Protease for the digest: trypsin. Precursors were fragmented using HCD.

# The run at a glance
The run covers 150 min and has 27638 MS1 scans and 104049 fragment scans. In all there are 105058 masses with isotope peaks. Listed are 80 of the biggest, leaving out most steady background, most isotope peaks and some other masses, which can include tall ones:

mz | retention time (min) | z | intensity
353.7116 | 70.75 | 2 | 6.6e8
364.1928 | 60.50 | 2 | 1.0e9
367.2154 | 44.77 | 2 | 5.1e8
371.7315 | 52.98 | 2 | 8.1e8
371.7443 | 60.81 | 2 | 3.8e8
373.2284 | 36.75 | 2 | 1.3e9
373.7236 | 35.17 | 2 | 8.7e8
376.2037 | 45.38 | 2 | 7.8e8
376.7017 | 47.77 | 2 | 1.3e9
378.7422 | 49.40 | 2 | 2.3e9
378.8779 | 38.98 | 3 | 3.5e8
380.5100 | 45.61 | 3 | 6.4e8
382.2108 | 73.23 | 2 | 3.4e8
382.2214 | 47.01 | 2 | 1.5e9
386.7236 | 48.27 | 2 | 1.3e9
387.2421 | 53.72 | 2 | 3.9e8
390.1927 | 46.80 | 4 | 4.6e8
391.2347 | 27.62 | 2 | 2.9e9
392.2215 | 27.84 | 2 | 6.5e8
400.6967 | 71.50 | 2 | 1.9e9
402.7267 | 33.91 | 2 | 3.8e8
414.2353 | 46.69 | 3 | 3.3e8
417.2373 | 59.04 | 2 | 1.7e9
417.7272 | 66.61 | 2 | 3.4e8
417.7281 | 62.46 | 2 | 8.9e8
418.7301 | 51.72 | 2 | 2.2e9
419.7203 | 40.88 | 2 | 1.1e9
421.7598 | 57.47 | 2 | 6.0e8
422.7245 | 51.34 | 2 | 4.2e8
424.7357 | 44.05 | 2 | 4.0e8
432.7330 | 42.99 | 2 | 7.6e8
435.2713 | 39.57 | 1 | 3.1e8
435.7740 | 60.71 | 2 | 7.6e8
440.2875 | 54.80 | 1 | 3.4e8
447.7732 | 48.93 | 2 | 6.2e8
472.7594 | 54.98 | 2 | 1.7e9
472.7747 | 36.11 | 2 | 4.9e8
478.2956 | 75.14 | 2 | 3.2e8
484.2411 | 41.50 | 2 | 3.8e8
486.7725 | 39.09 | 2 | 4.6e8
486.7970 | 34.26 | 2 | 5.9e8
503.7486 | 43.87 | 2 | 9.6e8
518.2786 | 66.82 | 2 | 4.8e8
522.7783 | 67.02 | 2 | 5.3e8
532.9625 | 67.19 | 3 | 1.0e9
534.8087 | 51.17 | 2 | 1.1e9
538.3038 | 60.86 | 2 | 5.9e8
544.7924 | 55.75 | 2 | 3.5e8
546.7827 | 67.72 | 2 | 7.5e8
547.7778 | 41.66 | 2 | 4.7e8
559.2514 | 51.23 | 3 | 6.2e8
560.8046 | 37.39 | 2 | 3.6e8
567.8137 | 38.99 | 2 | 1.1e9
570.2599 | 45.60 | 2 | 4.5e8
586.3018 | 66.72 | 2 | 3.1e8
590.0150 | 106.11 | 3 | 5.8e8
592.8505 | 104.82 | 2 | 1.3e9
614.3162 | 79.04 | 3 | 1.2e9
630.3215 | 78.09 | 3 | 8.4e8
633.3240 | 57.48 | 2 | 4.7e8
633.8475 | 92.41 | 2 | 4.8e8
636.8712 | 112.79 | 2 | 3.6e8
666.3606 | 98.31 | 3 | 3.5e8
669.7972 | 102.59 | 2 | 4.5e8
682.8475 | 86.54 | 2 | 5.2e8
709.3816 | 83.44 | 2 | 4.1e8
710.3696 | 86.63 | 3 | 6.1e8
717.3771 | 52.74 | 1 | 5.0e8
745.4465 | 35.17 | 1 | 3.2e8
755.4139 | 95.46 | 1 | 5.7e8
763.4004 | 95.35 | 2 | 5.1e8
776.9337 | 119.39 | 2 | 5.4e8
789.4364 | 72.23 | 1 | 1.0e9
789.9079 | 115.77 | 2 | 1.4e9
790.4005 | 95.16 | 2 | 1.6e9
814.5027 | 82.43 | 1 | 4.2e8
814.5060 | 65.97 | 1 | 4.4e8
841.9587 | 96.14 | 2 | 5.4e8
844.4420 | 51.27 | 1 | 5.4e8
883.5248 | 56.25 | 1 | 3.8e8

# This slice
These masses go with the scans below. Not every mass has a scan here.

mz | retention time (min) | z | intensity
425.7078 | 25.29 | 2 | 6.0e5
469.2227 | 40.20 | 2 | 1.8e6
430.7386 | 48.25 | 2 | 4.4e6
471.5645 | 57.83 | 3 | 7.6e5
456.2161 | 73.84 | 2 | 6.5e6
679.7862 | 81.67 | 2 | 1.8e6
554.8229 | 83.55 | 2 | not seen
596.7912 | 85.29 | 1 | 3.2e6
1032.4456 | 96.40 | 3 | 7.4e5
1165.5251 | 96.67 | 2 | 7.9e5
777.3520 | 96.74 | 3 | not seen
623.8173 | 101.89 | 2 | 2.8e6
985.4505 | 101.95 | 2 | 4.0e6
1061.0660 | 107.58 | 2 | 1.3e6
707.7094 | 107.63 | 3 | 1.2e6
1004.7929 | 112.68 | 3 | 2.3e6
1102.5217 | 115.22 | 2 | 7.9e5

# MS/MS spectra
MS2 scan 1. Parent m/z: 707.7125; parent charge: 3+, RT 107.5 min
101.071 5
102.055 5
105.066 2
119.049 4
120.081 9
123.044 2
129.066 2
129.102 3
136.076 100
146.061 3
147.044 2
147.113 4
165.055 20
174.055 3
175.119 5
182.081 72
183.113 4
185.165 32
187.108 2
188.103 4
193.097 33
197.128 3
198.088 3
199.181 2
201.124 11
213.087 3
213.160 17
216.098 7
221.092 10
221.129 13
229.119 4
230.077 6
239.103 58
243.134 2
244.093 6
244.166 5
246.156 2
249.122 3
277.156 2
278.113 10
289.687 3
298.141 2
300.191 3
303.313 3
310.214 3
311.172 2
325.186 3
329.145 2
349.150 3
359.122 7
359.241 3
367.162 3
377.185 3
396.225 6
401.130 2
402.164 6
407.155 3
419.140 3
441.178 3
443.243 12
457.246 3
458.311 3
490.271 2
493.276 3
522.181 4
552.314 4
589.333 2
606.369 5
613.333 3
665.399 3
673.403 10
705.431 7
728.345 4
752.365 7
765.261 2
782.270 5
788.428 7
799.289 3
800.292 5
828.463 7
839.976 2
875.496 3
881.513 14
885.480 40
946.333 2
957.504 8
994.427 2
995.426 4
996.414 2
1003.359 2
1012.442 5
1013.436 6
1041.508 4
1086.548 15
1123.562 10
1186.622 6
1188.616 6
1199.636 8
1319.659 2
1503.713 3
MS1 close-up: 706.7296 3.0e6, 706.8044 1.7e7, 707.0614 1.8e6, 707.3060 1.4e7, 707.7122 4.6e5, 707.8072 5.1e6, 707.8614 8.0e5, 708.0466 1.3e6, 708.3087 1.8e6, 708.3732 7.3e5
Possible peptides:
  PALNPIVTDSDLPDSQVLAR: 0.90
Peak annotations: imm. Q 101.071, y1 175.119, y2 246.156, y3 359.241, b4 396.225, y8 2+ 443.243, y4 458.311, b5 493.276, b6-NH3 589.333, b6 606.369, y6 673.403, b7 705.431, y7 788.428, y8 885.480, b11 1123.562

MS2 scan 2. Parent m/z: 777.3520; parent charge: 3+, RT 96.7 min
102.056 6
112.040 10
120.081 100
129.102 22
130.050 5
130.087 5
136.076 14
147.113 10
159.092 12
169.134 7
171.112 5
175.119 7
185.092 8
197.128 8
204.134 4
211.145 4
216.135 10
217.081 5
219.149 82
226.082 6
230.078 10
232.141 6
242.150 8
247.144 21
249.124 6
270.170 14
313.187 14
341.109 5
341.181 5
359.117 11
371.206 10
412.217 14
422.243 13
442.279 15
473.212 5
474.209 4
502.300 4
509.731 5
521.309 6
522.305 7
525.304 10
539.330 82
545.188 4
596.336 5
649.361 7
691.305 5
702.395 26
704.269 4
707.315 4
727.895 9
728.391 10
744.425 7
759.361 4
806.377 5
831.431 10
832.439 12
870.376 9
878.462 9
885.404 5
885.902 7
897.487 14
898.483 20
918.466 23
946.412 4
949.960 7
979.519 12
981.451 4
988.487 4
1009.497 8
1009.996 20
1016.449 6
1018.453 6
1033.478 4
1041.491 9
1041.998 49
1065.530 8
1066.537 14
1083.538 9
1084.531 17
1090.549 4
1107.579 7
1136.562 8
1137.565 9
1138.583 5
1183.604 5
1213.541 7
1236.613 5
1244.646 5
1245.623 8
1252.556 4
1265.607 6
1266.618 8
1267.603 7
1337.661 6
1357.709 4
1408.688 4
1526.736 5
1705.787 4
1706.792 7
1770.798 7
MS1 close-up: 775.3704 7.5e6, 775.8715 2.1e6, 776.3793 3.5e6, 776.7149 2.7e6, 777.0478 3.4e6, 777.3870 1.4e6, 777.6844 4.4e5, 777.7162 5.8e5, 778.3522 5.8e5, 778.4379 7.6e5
Possible peptides:
  (ac)-SNDEGETFATEQTTQQVFQK: 0.99
Peak annotations: a1 102.056, imm. F 120.081, y1-H2O 129.102, b1 130.050, y1-NH3 130.087, y1 147.113, b2-H2O 226.082, b3-H2O 341.109, b3 359.117, y3 422.243, y4 521.309, b5 545.188, y5 649.361, y7 878.462, y8 979.519, y9-NH3 1090.549, y9 1107.579, y10 1236.613, y11 1337.661, y12 1408.688

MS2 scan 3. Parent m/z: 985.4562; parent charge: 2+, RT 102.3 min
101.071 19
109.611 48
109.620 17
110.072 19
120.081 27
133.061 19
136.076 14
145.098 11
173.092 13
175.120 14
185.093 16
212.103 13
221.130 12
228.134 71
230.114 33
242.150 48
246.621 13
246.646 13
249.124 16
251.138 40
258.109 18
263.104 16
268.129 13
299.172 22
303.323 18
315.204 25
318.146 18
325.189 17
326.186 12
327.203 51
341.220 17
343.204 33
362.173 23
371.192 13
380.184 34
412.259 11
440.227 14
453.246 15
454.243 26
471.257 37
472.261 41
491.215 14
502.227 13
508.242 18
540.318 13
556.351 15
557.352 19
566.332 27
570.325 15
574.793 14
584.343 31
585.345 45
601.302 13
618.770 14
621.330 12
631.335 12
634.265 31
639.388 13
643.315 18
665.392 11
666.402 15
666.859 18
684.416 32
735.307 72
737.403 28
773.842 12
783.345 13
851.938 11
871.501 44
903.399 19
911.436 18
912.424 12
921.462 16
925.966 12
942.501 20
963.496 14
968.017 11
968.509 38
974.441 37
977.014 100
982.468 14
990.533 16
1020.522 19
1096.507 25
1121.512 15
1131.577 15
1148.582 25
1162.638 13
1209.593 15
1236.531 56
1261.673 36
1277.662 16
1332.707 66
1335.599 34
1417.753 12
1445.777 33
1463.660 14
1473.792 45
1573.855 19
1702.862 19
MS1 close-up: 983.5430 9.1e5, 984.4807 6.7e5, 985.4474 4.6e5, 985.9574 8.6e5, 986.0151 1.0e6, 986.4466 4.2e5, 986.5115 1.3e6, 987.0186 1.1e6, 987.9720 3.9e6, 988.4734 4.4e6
Possible peptides:
  DFYHATPAAFDVQTTTAN: 0.99
Peak annotations: imm. Q 101.071, imm. H 110.072, imm. F 120.081, y1 133.061, imm. Y 136.076, b2 263.104, b11 2+ 618.770, b5 634.265, b6 735.307, b14-H2O 2+ 773.842, b8 903.399, b9 974.441, b10 1121.512, b11 1236.531, b12 1335.599, b13 1463.660

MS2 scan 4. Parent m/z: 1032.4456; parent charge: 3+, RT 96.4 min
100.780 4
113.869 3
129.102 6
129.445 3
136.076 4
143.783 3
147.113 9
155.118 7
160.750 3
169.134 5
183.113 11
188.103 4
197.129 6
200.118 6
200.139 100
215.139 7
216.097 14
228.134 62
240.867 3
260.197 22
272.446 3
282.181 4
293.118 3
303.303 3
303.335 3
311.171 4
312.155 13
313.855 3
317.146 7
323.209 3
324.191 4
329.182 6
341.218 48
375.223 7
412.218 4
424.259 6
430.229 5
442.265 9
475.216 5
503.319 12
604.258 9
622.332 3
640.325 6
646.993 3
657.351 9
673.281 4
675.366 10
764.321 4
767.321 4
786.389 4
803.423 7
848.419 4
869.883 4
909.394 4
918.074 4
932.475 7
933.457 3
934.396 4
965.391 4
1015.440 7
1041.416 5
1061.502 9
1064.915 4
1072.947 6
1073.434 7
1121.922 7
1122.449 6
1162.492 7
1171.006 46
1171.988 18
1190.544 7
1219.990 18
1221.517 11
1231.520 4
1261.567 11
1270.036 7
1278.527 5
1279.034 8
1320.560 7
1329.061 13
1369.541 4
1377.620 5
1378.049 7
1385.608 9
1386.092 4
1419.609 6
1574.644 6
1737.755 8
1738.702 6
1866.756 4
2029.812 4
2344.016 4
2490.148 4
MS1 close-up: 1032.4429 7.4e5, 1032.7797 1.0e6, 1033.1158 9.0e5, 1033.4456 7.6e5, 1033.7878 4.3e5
Possible peptides:
  NLLTNTPVDYEYES(ph)DAEEEQGDKDIK: 0.95
Peak annotations: y1-H2O 129.102, imm. Y 136.076, y1 147.113, internal PV-CO 169.134, internal TN-CO 188.103, internal PV 197.129, a2 200.139, internal LT 215.139, internal TN 216.097, b2 228.134, y2 260.197, internal PVD 312.155, internal TNT 317.146, b3-H2O 323.209, b3-NH3 324.191, y6-H2O 2+ 329.182, b3 341.218, y3 375.223, internal NTPV 412.218, b4-H2O 424.259, internal LTNT 430.229, b4 442.265, internal PVDY 475.216, y4 503.319, internal PVDYE 604.258, b6-NH3 640.325, b6 657.351, y6 675.366, internal PVDYEY 767.321, y7-NH3 786.389, y7 803.423, y8 932.475, y17-H3PO4 2+ 1015.440, y9 1061.502, y18-H3PO4 2+ 1072.947, y18 2+ 1121.922, y20-H3PO4 2+ 1171.006, y10 1190.544, y20 2+ 1219.990, y21-H3PO4 2+ 1221.517, y23-H3PO4 2+ 1329.061, y23-NH3 2+ 1369.541, y23 2+ 1378.049, y24-H3PO4 2+ 1385.608, y15-H3PO4 1737.755

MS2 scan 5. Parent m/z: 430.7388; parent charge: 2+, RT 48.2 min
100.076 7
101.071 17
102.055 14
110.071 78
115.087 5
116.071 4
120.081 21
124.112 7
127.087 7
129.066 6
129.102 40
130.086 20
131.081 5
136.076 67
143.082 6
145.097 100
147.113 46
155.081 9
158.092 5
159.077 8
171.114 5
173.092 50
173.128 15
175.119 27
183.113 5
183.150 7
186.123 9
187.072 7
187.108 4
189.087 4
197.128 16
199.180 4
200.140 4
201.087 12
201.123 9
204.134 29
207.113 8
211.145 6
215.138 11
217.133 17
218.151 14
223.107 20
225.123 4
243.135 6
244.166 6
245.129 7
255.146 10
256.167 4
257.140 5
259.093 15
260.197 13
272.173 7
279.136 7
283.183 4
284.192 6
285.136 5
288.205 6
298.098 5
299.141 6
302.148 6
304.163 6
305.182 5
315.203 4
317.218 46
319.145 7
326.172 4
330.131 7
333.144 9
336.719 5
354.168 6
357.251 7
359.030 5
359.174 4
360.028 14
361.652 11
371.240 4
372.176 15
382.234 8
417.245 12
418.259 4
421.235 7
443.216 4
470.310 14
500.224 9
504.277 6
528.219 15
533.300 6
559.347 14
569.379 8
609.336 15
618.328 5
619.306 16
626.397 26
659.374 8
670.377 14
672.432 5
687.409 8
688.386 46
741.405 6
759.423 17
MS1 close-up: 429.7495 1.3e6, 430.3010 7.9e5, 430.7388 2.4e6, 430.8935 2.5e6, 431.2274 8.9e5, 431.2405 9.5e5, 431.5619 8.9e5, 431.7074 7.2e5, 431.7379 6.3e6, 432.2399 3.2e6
Possible peptides:
  TAEEILGK: 0.99
Peak annotations: imm. E 102.055, y1-H2O 129.102, y1-NH3 130.086, a2 145.097, y1 147.113, b2-H2O 155.081, b2 173.092, y2-H2O 186.123, y2-NH3 187.108, y2 204.134, y3 317.218, internal AEE 330.131, internal EEI-H2O 354.168, internal EEI 372.176, internal AEEI 443.216, y5 559.347, y6-H2O 670.377, y6 688.386, y7 759.423

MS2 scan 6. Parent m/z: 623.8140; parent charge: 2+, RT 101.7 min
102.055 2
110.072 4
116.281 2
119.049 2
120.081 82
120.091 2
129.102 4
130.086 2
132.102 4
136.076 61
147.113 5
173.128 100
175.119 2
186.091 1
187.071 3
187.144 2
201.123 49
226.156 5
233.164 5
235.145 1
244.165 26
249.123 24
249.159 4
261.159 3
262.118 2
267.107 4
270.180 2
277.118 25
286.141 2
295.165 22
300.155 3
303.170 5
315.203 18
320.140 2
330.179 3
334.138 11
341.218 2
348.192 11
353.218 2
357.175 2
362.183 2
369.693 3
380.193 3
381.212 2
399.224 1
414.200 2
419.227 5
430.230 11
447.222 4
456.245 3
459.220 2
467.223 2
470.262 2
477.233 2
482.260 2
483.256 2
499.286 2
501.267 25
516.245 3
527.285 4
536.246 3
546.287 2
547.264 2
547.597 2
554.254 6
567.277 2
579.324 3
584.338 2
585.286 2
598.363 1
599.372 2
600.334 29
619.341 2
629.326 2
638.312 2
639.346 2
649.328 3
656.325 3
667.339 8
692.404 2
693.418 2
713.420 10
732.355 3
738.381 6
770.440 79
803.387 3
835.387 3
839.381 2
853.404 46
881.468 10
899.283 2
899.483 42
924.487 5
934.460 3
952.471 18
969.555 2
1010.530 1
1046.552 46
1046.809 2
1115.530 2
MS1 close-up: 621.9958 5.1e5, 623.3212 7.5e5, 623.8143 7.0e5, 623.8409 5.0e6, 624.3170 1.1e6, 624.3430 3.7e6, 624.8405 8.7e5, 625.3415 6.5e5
Possible peptides:
  HELSSLADVYI: 0.90
Peak annotations: imm. E 102.055, imm. H 110.072, y1 132.102, imm. Y 136.076, b2 267.107, internal ADV 286.141, y2 295.165, internal LAD 300.155, b3-H2O 362.183, b7 2+ 369.693, b3 380.193, internal LADV 399.224, b4 467.223, b5-H2O 536.246, b5 554.254, a6 639.346, b6-H2O 649.328, b6 667.339, b7 738.381, b8-H2O 835.387, b8 853.404, b9-H2O 934.460, b9 952.471, b10 1115.530

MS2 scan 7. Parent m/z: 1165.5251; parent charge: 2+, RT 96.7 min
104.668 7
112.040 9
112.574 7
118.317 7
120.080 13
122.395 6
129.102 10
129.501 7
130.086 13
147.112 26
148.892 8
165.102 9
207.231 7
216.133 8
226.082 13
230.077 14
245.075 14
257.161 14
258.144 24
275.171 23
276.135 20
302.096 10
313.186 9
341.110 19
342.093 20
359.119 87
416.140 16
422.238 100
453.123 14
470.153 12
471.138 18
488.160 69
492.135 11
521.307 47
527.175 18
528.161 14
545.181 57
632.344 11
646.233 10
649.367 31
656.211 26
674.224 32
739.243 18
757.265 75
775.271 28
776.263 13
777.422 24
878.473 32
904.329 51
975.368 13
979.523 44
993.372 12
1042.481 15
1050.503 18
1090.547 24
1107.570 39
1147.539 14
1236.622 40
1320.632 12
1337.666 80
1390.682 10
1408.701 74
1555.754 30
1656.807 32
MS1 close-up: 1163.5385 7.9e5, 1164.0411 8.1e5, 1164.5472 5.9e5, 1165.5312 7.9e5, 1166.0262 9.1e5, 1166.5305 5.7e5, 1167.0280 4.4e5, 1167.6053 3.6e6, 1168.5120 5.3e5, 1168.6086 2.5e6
The same neutral mass as scan 2, at another charge and at about the same time. Shared peaks include that scan's y4, y5, y7, y8, y9, y10, y11 and y12.
Possible peptides:
  (ac)-SNDEGETFATEQTTQQVFQK: 0.99
Peak annotations: imm. F 120.080, y1-H2O 129.102, y1-NH3 130.086, y1 147.112, b2-H2O 226.082, internal ND 230.077, internal DE 245.075, y2-H2O 257.161, y2-NH3 258.144, y2 275.171, internal FQ 276.135, internal DEG 302.096, b3-H2O 341.110, b3-NH3 342.093, b3 359.119, internal NDEG 416.140, y3 422.238, b4-H2O 470.153, b4-NH3 471.138, b4 488.160, y4 521.307, b5-H2O 527.175, b5-NH3 528.161, b5 545.181, y5-NH3 632.344, a6 646.233, y5 649.367, b6-H2O 656.211, b6 674.224, b7-H2O 757.265, b7 775.271, y6 777.422, y7 878.473, b8-H2O 904.329, b9-H2O 975.368, y8 979.523, b9 993.372, y9-NH3 1090.547, y9 1107.570, y10 1236.622, y11-NH3 1320.632, y11 1337.666, y12-H2O 1390.682, y12 1408.701, y13 1555.754, y14 1656.807

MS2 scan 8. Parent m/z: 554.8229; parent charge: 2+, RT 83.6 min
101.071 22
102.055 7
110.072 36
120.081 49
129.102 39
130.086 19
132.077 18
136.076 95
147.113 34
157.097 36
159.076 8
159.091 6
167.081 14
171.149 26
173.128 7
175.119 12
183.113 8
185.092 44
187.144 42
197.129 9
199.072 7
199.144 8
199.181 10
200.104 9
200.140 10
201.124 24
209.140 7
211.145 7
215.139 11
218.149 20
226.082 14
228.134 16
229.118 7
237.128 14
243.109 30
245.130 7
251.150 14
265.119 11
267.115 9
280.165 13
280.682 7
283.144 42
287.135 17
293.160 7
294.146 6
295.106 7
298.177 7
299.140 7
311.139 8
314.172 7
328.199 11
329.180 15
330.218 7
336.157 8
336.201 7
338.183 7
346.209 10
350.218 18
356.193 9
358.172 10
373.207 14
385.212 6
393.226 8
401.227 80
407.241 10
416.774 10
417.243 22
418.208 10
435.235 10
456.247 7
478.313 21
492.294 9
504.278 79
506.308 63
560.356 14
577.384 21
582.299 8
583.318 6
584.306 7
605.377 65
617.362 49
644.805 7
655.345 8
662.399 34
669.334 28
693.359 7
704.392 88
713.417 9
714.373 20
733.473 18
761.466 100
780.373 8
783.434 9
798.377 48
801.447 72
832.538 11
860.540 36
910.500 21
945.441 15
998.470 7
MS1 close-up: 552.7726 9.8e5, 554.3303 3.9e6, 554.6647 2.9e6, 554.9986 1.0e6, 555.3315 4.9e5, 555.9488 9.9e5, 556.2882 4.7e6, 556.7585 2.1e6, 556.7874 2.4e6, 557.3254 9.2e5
Possible peptides: unassigned

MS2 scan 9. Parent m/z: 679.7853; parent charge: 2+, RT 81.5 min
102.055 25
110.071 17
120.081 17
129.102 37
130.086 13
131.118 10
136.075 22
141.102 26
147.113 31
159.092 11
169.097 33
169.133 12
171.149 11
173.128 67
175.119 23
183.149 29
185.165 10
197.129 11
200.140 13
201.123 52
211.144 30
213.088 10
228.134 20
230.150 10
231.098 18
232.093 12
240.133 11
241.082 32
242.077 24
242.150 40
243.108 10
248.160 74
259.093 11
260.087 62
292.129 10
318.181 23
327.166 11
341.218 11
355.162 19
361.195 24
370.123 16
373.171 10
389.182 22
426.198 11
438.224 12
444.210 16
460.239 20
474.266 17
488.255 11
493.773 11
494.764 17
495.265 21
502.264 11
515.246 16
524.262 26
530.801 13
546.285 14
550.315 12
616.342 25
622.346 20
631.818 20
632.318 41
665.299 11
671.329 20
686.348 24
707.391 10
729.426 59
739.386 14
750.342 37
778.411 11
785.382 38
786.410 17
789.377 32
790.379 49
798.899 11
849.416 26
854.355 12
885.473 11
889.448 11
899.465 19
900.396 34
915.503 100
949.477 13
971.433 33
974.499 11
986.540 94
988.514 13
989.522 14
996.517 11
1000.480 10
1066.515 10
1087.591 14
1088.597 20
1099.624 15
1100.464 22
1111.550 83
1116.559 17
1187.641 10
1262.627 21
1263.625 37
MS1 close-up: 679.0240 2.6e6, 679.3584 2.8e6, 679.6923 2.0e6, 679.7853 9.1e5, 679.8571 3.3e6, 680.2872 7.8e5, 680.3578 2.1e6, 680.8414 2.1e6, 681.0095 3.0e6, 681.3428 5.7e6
Possible peptides:
  EEEADNFYWR: 0.99
Peak annotations: a1 102.055, imm. F 120.081, imm. Y 136.075, imm. W 159.092, y1 175.119, a2 231.098, b2-H2O 241.082, b2 259.093, y2 361.195, b3-H2O 370.123, y3 524.262, y4 671.329, y5 785.382, y6 900.396, y7 971.433, y8 1100.464

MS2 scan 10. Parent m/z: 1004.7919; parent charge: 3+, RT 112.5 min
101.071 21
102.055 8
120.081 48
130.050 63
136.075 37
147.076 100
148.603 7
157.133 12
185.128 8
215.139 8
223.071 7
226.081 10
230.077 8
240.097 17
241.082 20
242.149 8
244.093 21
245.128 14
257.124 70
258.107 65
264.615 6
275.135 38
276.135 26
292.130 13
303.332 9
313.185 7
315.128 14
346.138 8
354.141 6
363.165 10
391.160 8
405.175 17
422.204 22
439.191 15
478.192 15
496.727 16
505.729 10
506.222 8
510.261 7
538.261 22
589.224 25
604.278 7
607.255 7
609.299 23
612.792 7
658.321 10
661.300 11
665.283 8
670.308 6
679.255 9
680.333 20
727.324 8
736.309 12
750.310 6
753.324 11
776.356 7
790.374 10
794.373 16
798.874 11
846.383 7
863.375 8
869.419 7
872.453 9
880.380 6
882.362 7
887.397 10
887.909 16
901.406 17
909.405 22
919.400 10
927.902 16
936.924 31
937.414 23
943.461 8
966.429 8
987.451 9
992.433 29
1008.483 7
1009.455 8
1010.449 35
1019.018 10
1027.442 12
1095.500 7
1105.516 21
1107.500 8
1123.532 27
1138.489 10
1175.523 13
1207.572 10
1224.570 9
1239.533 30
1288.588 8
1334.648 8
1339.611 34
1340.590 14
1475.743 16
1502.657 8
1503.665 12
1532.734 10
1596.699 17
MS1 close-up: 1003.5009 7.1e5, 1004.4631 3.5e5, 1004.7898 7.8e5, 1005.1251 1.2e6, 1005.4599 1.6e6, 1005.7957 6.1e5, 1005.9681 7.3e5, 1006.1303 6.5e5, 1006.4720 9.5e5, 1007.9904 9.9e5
Possible peptides:
  VSDHVAANDTITDYGNQAIQYANEFQQ: 0.95
Peak annotations: imm. Q 101.071, imm. E 102.055, imm. F 120.081, y1-NH3 130.050, imm. Y 136.075, y1 147.076, internal AI-CO 157.133, internal AI 185.128, internal TI 215.139, internal NE-H2O 226.081, internal ND 230.077, internal IQ 242.149, internal NE 244.093, y2-H2O 257.124, y2-NH3 258.107, y2 275.135, internal FQ 276.135, internal QY 292.130, internal QAI 313.185, internal ANE 315.128, internal QYA 363.165, internal NEF 391.160, y3-NH3 405.175, y3 422.204, b4 439.191, internal YANE 478.192, b10-H2O 2+ 496.727, b10 2+ 505.729, b5 538.261, b12-NH3 2+ 604.278, b6 609.299, b12 2+ 612.792, b13-H2O 2+ 661.300, y5 665.283, b13 2+ 670.308, b7 680.333, b8-H2O 776.356, b8 794.373, y7-NH3 882.362, b17 2+ 901.406, b9 909.405, b18-H2O 2+ 927.902, b18 2+ 936.924, b10-H2O 992.433, b10 1010.449, y8 1027.442, b11-H2O 1105.516, b11 1123.532, b12-NH3 1207.572, b12 1224.570, b13 1339.611, b14 1502.657, b14 M+1 1503.665

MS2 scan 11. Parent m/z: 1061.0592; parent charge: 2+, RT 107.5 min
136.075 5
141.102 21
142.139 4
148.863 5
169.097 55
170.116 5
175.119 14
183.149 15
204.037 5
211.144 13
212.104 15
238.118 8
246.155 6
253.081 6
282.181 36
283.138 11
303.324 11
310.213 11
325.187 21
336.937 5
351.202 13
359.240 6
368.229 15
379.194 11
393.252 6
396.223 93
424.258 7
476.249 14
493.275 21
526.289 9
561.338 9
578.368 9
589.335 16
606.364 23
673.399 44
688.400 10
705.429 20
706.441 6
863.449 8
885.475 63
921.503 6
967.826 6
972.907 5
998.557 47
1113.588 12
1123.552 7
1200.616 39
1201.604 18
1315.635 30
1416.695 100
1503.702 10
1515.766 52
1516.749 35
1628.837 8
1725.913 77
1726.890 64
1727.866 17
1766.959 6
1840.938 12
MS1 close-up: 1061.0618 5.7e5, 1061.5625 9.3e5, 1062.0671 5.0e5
The same neutral mass as scan 1, at another charge and at about the same time. Recurring here: that scan's b6, b7, b11, y1, y2, y3, y6 and y8.
Possible peptides:
  PALNPIVTDSDLPDSQVLAR: 0.99
Peak annotations: a2 141.102, b2 169.097, y1 175.119, internal PI-CO 183.149, internal PI 211.144, internal NP 212.104, y2 246.155, b3 282.181, internal PIV 310.213, internal LNP 325.187, y3 359.240, a4 368.229, b4-NH3 379.194, b4 396.223, internal NPIV 424.258, b5-NH3 476.249, b5 493.275, internal PIVTD 526.289, a6 578.368, b6-NH3 589.335, b6 606.364, y6 673.399, b7-NH3 688.400, b7 705.429, y16 2+ 863.449, y8 885.475, b9 921.503, y9 998.557, y10 1113.588, b11 1123.552, y11 1200.616, y12 1315.635, y13 1416.695, y14 1515.766, y15 1628.837, y16 1725.913

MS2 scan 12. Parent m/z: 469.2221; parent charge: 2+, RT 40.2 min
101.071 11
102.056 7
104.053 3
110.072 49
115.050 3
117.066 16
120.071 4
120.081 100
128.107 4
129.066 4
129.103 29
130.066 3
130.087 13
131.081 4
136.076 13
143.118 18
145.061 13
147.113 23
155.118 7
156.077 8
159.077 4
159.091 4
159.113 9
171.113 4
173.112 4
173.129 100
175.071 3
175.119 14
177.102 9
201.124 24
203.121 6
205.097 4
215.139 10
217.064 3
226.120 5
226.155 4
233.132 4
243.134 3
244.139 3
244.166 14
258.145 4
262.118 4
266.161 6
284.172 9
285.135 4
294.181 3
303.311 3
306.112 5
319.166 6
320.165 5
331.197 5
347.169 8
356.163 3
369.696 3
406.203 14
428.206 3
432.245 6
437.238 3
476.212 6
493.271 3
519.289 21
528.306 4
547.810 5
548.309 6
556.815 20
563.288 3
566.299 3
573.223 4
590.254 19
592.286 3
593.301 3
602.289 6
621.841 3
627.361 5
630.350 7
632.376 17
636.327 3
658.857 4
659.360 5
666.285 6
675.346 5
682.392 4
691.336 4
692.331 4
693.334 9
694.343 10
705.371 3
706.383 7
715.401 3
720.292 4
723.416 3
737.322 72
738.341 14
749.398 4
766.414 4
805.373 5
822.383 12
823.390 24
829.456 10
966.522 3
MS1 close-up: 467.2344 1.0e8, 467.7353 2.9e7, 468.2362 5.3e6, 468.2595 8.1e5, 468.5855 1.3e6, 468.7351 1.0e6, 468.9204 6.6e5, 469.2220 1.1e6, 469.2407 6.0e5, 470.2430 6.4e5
Possible peptides:
  TVFNEGDR: 0.98
Peak annotations: imm. E 102.056, imm. F 120.081, a2 173.129, y1 175.119, b2 201.124, y3 347.169, y4 476.212, y5-NH3 573.223, y5 590.254, y6-NH3 720.292, y6 737.322

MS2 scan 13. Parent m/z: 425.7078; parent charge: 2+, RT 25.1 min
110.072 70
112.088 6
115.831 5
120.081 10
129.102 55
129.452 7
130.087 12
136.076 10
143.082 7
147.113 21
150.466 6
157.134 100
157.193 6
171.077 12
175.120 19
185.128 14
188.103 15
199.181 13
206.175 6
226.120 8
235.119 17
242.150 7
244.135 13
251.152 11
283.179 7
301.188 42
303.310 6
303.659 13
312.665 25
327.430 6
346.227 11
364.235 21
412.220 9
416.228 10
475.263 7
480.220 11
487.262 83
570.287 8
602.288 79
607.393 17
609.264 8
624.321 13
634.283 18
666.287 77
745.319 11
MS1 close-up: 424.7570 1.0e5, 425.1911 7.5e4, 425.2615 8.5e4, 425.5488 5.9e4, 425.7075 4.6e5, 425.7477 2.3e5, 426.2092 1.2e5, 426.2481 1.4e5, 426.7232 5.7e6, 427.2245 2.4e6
Possible peptides:
  AIGEGM(ox)TR: 0.98
Peak annotations: imm. R-NH3 112.088, a2 157.134, y1 175.120, b2 185.128, b3 242.150, y4 480.220, y6-CH4SO 602.288, y5 609.264, y6 666.287

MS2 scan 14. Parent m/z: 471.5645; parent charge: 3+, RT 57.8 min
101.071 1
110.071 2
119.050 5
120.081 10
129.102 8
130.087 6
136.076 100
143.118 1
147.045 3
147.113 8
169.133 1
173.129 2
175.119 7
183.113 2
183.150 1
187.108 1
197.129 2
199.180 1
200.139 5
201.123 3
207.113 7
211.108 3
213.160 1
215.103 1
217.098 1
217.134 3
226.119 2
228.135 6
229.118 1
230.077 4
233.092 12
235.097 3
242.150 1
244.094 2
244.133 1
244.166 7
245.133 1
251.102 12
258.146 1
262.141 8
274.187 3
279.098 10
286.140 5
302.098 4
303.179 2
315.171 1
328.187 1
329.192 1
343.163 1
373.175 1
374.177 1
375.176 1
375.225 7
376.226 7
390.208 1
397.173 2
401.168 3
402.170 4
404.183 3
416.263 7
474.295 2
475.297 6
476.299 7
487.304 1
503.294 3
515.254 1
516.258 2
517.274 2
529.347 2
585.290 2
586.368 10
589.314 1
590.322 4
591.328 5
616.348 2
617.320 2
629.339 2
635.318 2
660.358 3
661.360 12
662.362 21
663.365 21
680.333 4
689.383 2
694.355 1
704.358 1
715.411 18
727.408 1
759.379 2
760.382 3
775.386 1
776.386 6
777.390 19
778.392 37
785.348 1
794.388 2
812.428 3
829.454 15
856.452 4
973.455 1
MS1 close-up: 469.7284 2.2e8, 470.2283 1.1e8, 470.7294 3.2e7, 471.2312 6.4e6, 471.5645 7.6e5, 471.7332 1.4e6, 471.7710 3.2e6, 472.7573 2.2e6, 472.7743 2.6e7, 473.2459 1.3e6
Possible peptides:
  DGAHSQLSDIDVR: 0.55
Peak annotations: imm. Q 101.071, imm. H 110.071, y1 175.119, b3 244.094, y2 274.187, y10 2+ 585.290, y5 617.320, y6 704.358

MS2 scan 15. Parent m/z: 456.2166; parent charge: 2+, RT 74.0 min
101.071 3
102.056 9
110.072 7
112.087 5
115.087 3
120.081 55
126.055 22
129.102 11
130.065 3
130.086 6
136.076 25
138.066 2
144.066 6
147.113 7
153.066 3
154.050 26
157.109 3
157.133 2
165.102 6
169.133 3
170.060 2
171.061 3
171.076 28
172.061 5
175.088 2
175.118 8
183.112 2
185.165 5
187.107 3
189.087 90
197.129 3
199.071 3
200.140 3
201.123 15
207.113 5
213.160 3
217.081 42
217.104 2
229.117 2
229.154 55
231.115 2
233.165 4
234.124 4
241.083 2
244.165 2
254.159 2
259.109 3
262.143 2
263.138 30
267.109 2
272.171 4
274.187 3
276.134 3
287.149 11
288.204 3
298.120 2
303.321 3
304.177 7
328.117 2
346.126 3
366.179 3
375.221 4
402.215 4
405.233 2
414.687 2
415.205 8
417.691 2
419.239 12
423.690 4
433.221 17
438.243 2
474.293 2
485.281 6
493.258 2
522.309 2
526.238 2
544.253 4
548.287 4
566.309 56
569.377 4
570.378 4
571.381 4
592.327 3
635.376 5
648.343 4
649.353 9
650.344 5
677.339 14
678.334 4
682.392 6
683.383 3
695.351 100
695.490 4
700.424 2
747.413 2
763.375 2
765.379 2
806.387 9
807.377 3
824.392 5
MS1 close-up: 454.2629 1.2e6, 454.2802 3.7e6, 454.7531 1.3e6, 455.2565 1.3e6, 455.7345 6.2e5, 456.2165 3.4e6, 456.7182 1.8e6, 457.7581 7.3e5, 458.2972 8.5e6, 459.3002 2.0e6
Possible peptides:
  SEEFRPF: 0.98
Peak annotations: imm. E 102.056, imm. R-NH3 112.087, imm. F 120.081, a2 189.087, b2-H2O 199.071, b2 217.081, internal RP 254.159, y2 263.138, internal FR 304.177, b3-H2O 328.117, b3 346.126, y3-NH3 402.215, internal EFR-H2O 415.205, y3 419.239, internal EFR 433.221, y4 566.309, y5-H2O 677.339, y5 695.351, y6-H2O 806.387, y6 824.392

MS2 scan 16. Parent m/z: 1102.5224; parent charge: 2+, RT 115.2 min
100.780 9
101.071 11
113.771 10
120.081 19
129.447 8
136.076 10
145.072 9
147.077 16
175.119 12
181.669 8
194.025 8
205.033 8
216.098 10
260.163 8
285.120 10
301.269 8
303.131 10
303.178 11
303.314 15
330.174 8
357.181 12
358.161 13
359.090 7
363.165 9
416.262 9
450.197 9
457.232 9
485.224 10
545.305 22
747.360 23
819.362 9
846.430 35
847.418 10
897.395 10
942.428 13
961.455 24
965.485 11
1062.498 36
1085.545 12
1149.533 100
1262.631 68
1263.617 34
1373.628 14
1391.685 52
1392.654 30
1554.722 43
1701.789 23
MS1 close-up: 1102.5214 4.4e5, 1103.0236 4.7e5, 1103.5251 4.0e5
Possible peptides:
  LSSSQFYELSTDVSDELQR: 0.99
Peak annotations: imm. Q 101.071, imm. F 120.081, imm. Y 136.076, y1 175.119, internal SQ 216.098, a3 260.163, internal SSQ-H2O 285.120, internal SSQ 303.131, y2 303.178, b4-H2O 357.181, internal DEL 358.161, internal SQF 363.165, y3 416.262, internal SSQF 450.197, y4 545.305, y6 747.360, y7 846.430, b8 942.428, y8 961.455, y9 1062.498, y10 1149.533, y11 1262.631, y13 1554.722, y14 1701.789

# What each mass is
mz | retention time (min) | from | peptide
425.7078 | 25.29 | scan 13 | AIGEGM(ox)TR
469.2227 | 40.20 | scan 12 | TVFNEGDR
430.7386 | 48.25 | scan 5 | TAEEILGK
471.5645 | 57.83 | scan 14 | DGAHSQLSDIDVR (uncertain)
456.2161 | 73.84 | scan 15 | SEEFRPF
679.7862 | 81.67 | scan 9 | EEEADNFYWR
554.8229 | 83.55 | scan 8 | unassigned
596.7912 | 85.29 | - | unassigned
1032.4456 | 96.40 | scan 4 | NLLTNTPVDYEYES(ph)DAEEEQGDKDIK
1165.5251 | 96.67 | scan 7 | (ac)-SNDEGETFATEQTTQQVFQK
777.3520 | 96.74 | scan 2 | (ac)-SNDEGETFATEQTTQQVFQK
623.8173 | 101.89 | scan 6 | HELSSLADVYI
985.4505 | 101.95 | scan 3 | DFYHATPAAFDVQTTTAN
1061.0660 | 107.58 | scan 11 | PALNPIVTDSDLPDSQVLAR
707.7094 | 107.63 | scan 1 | PALNPIVTDSDLPDSQVLAR
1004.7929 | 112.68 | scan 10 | VSDHVAANDTITDYGNQAIQYANEFQQ
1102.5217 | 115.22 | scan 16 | LSSSQFYELSTDVSDELQR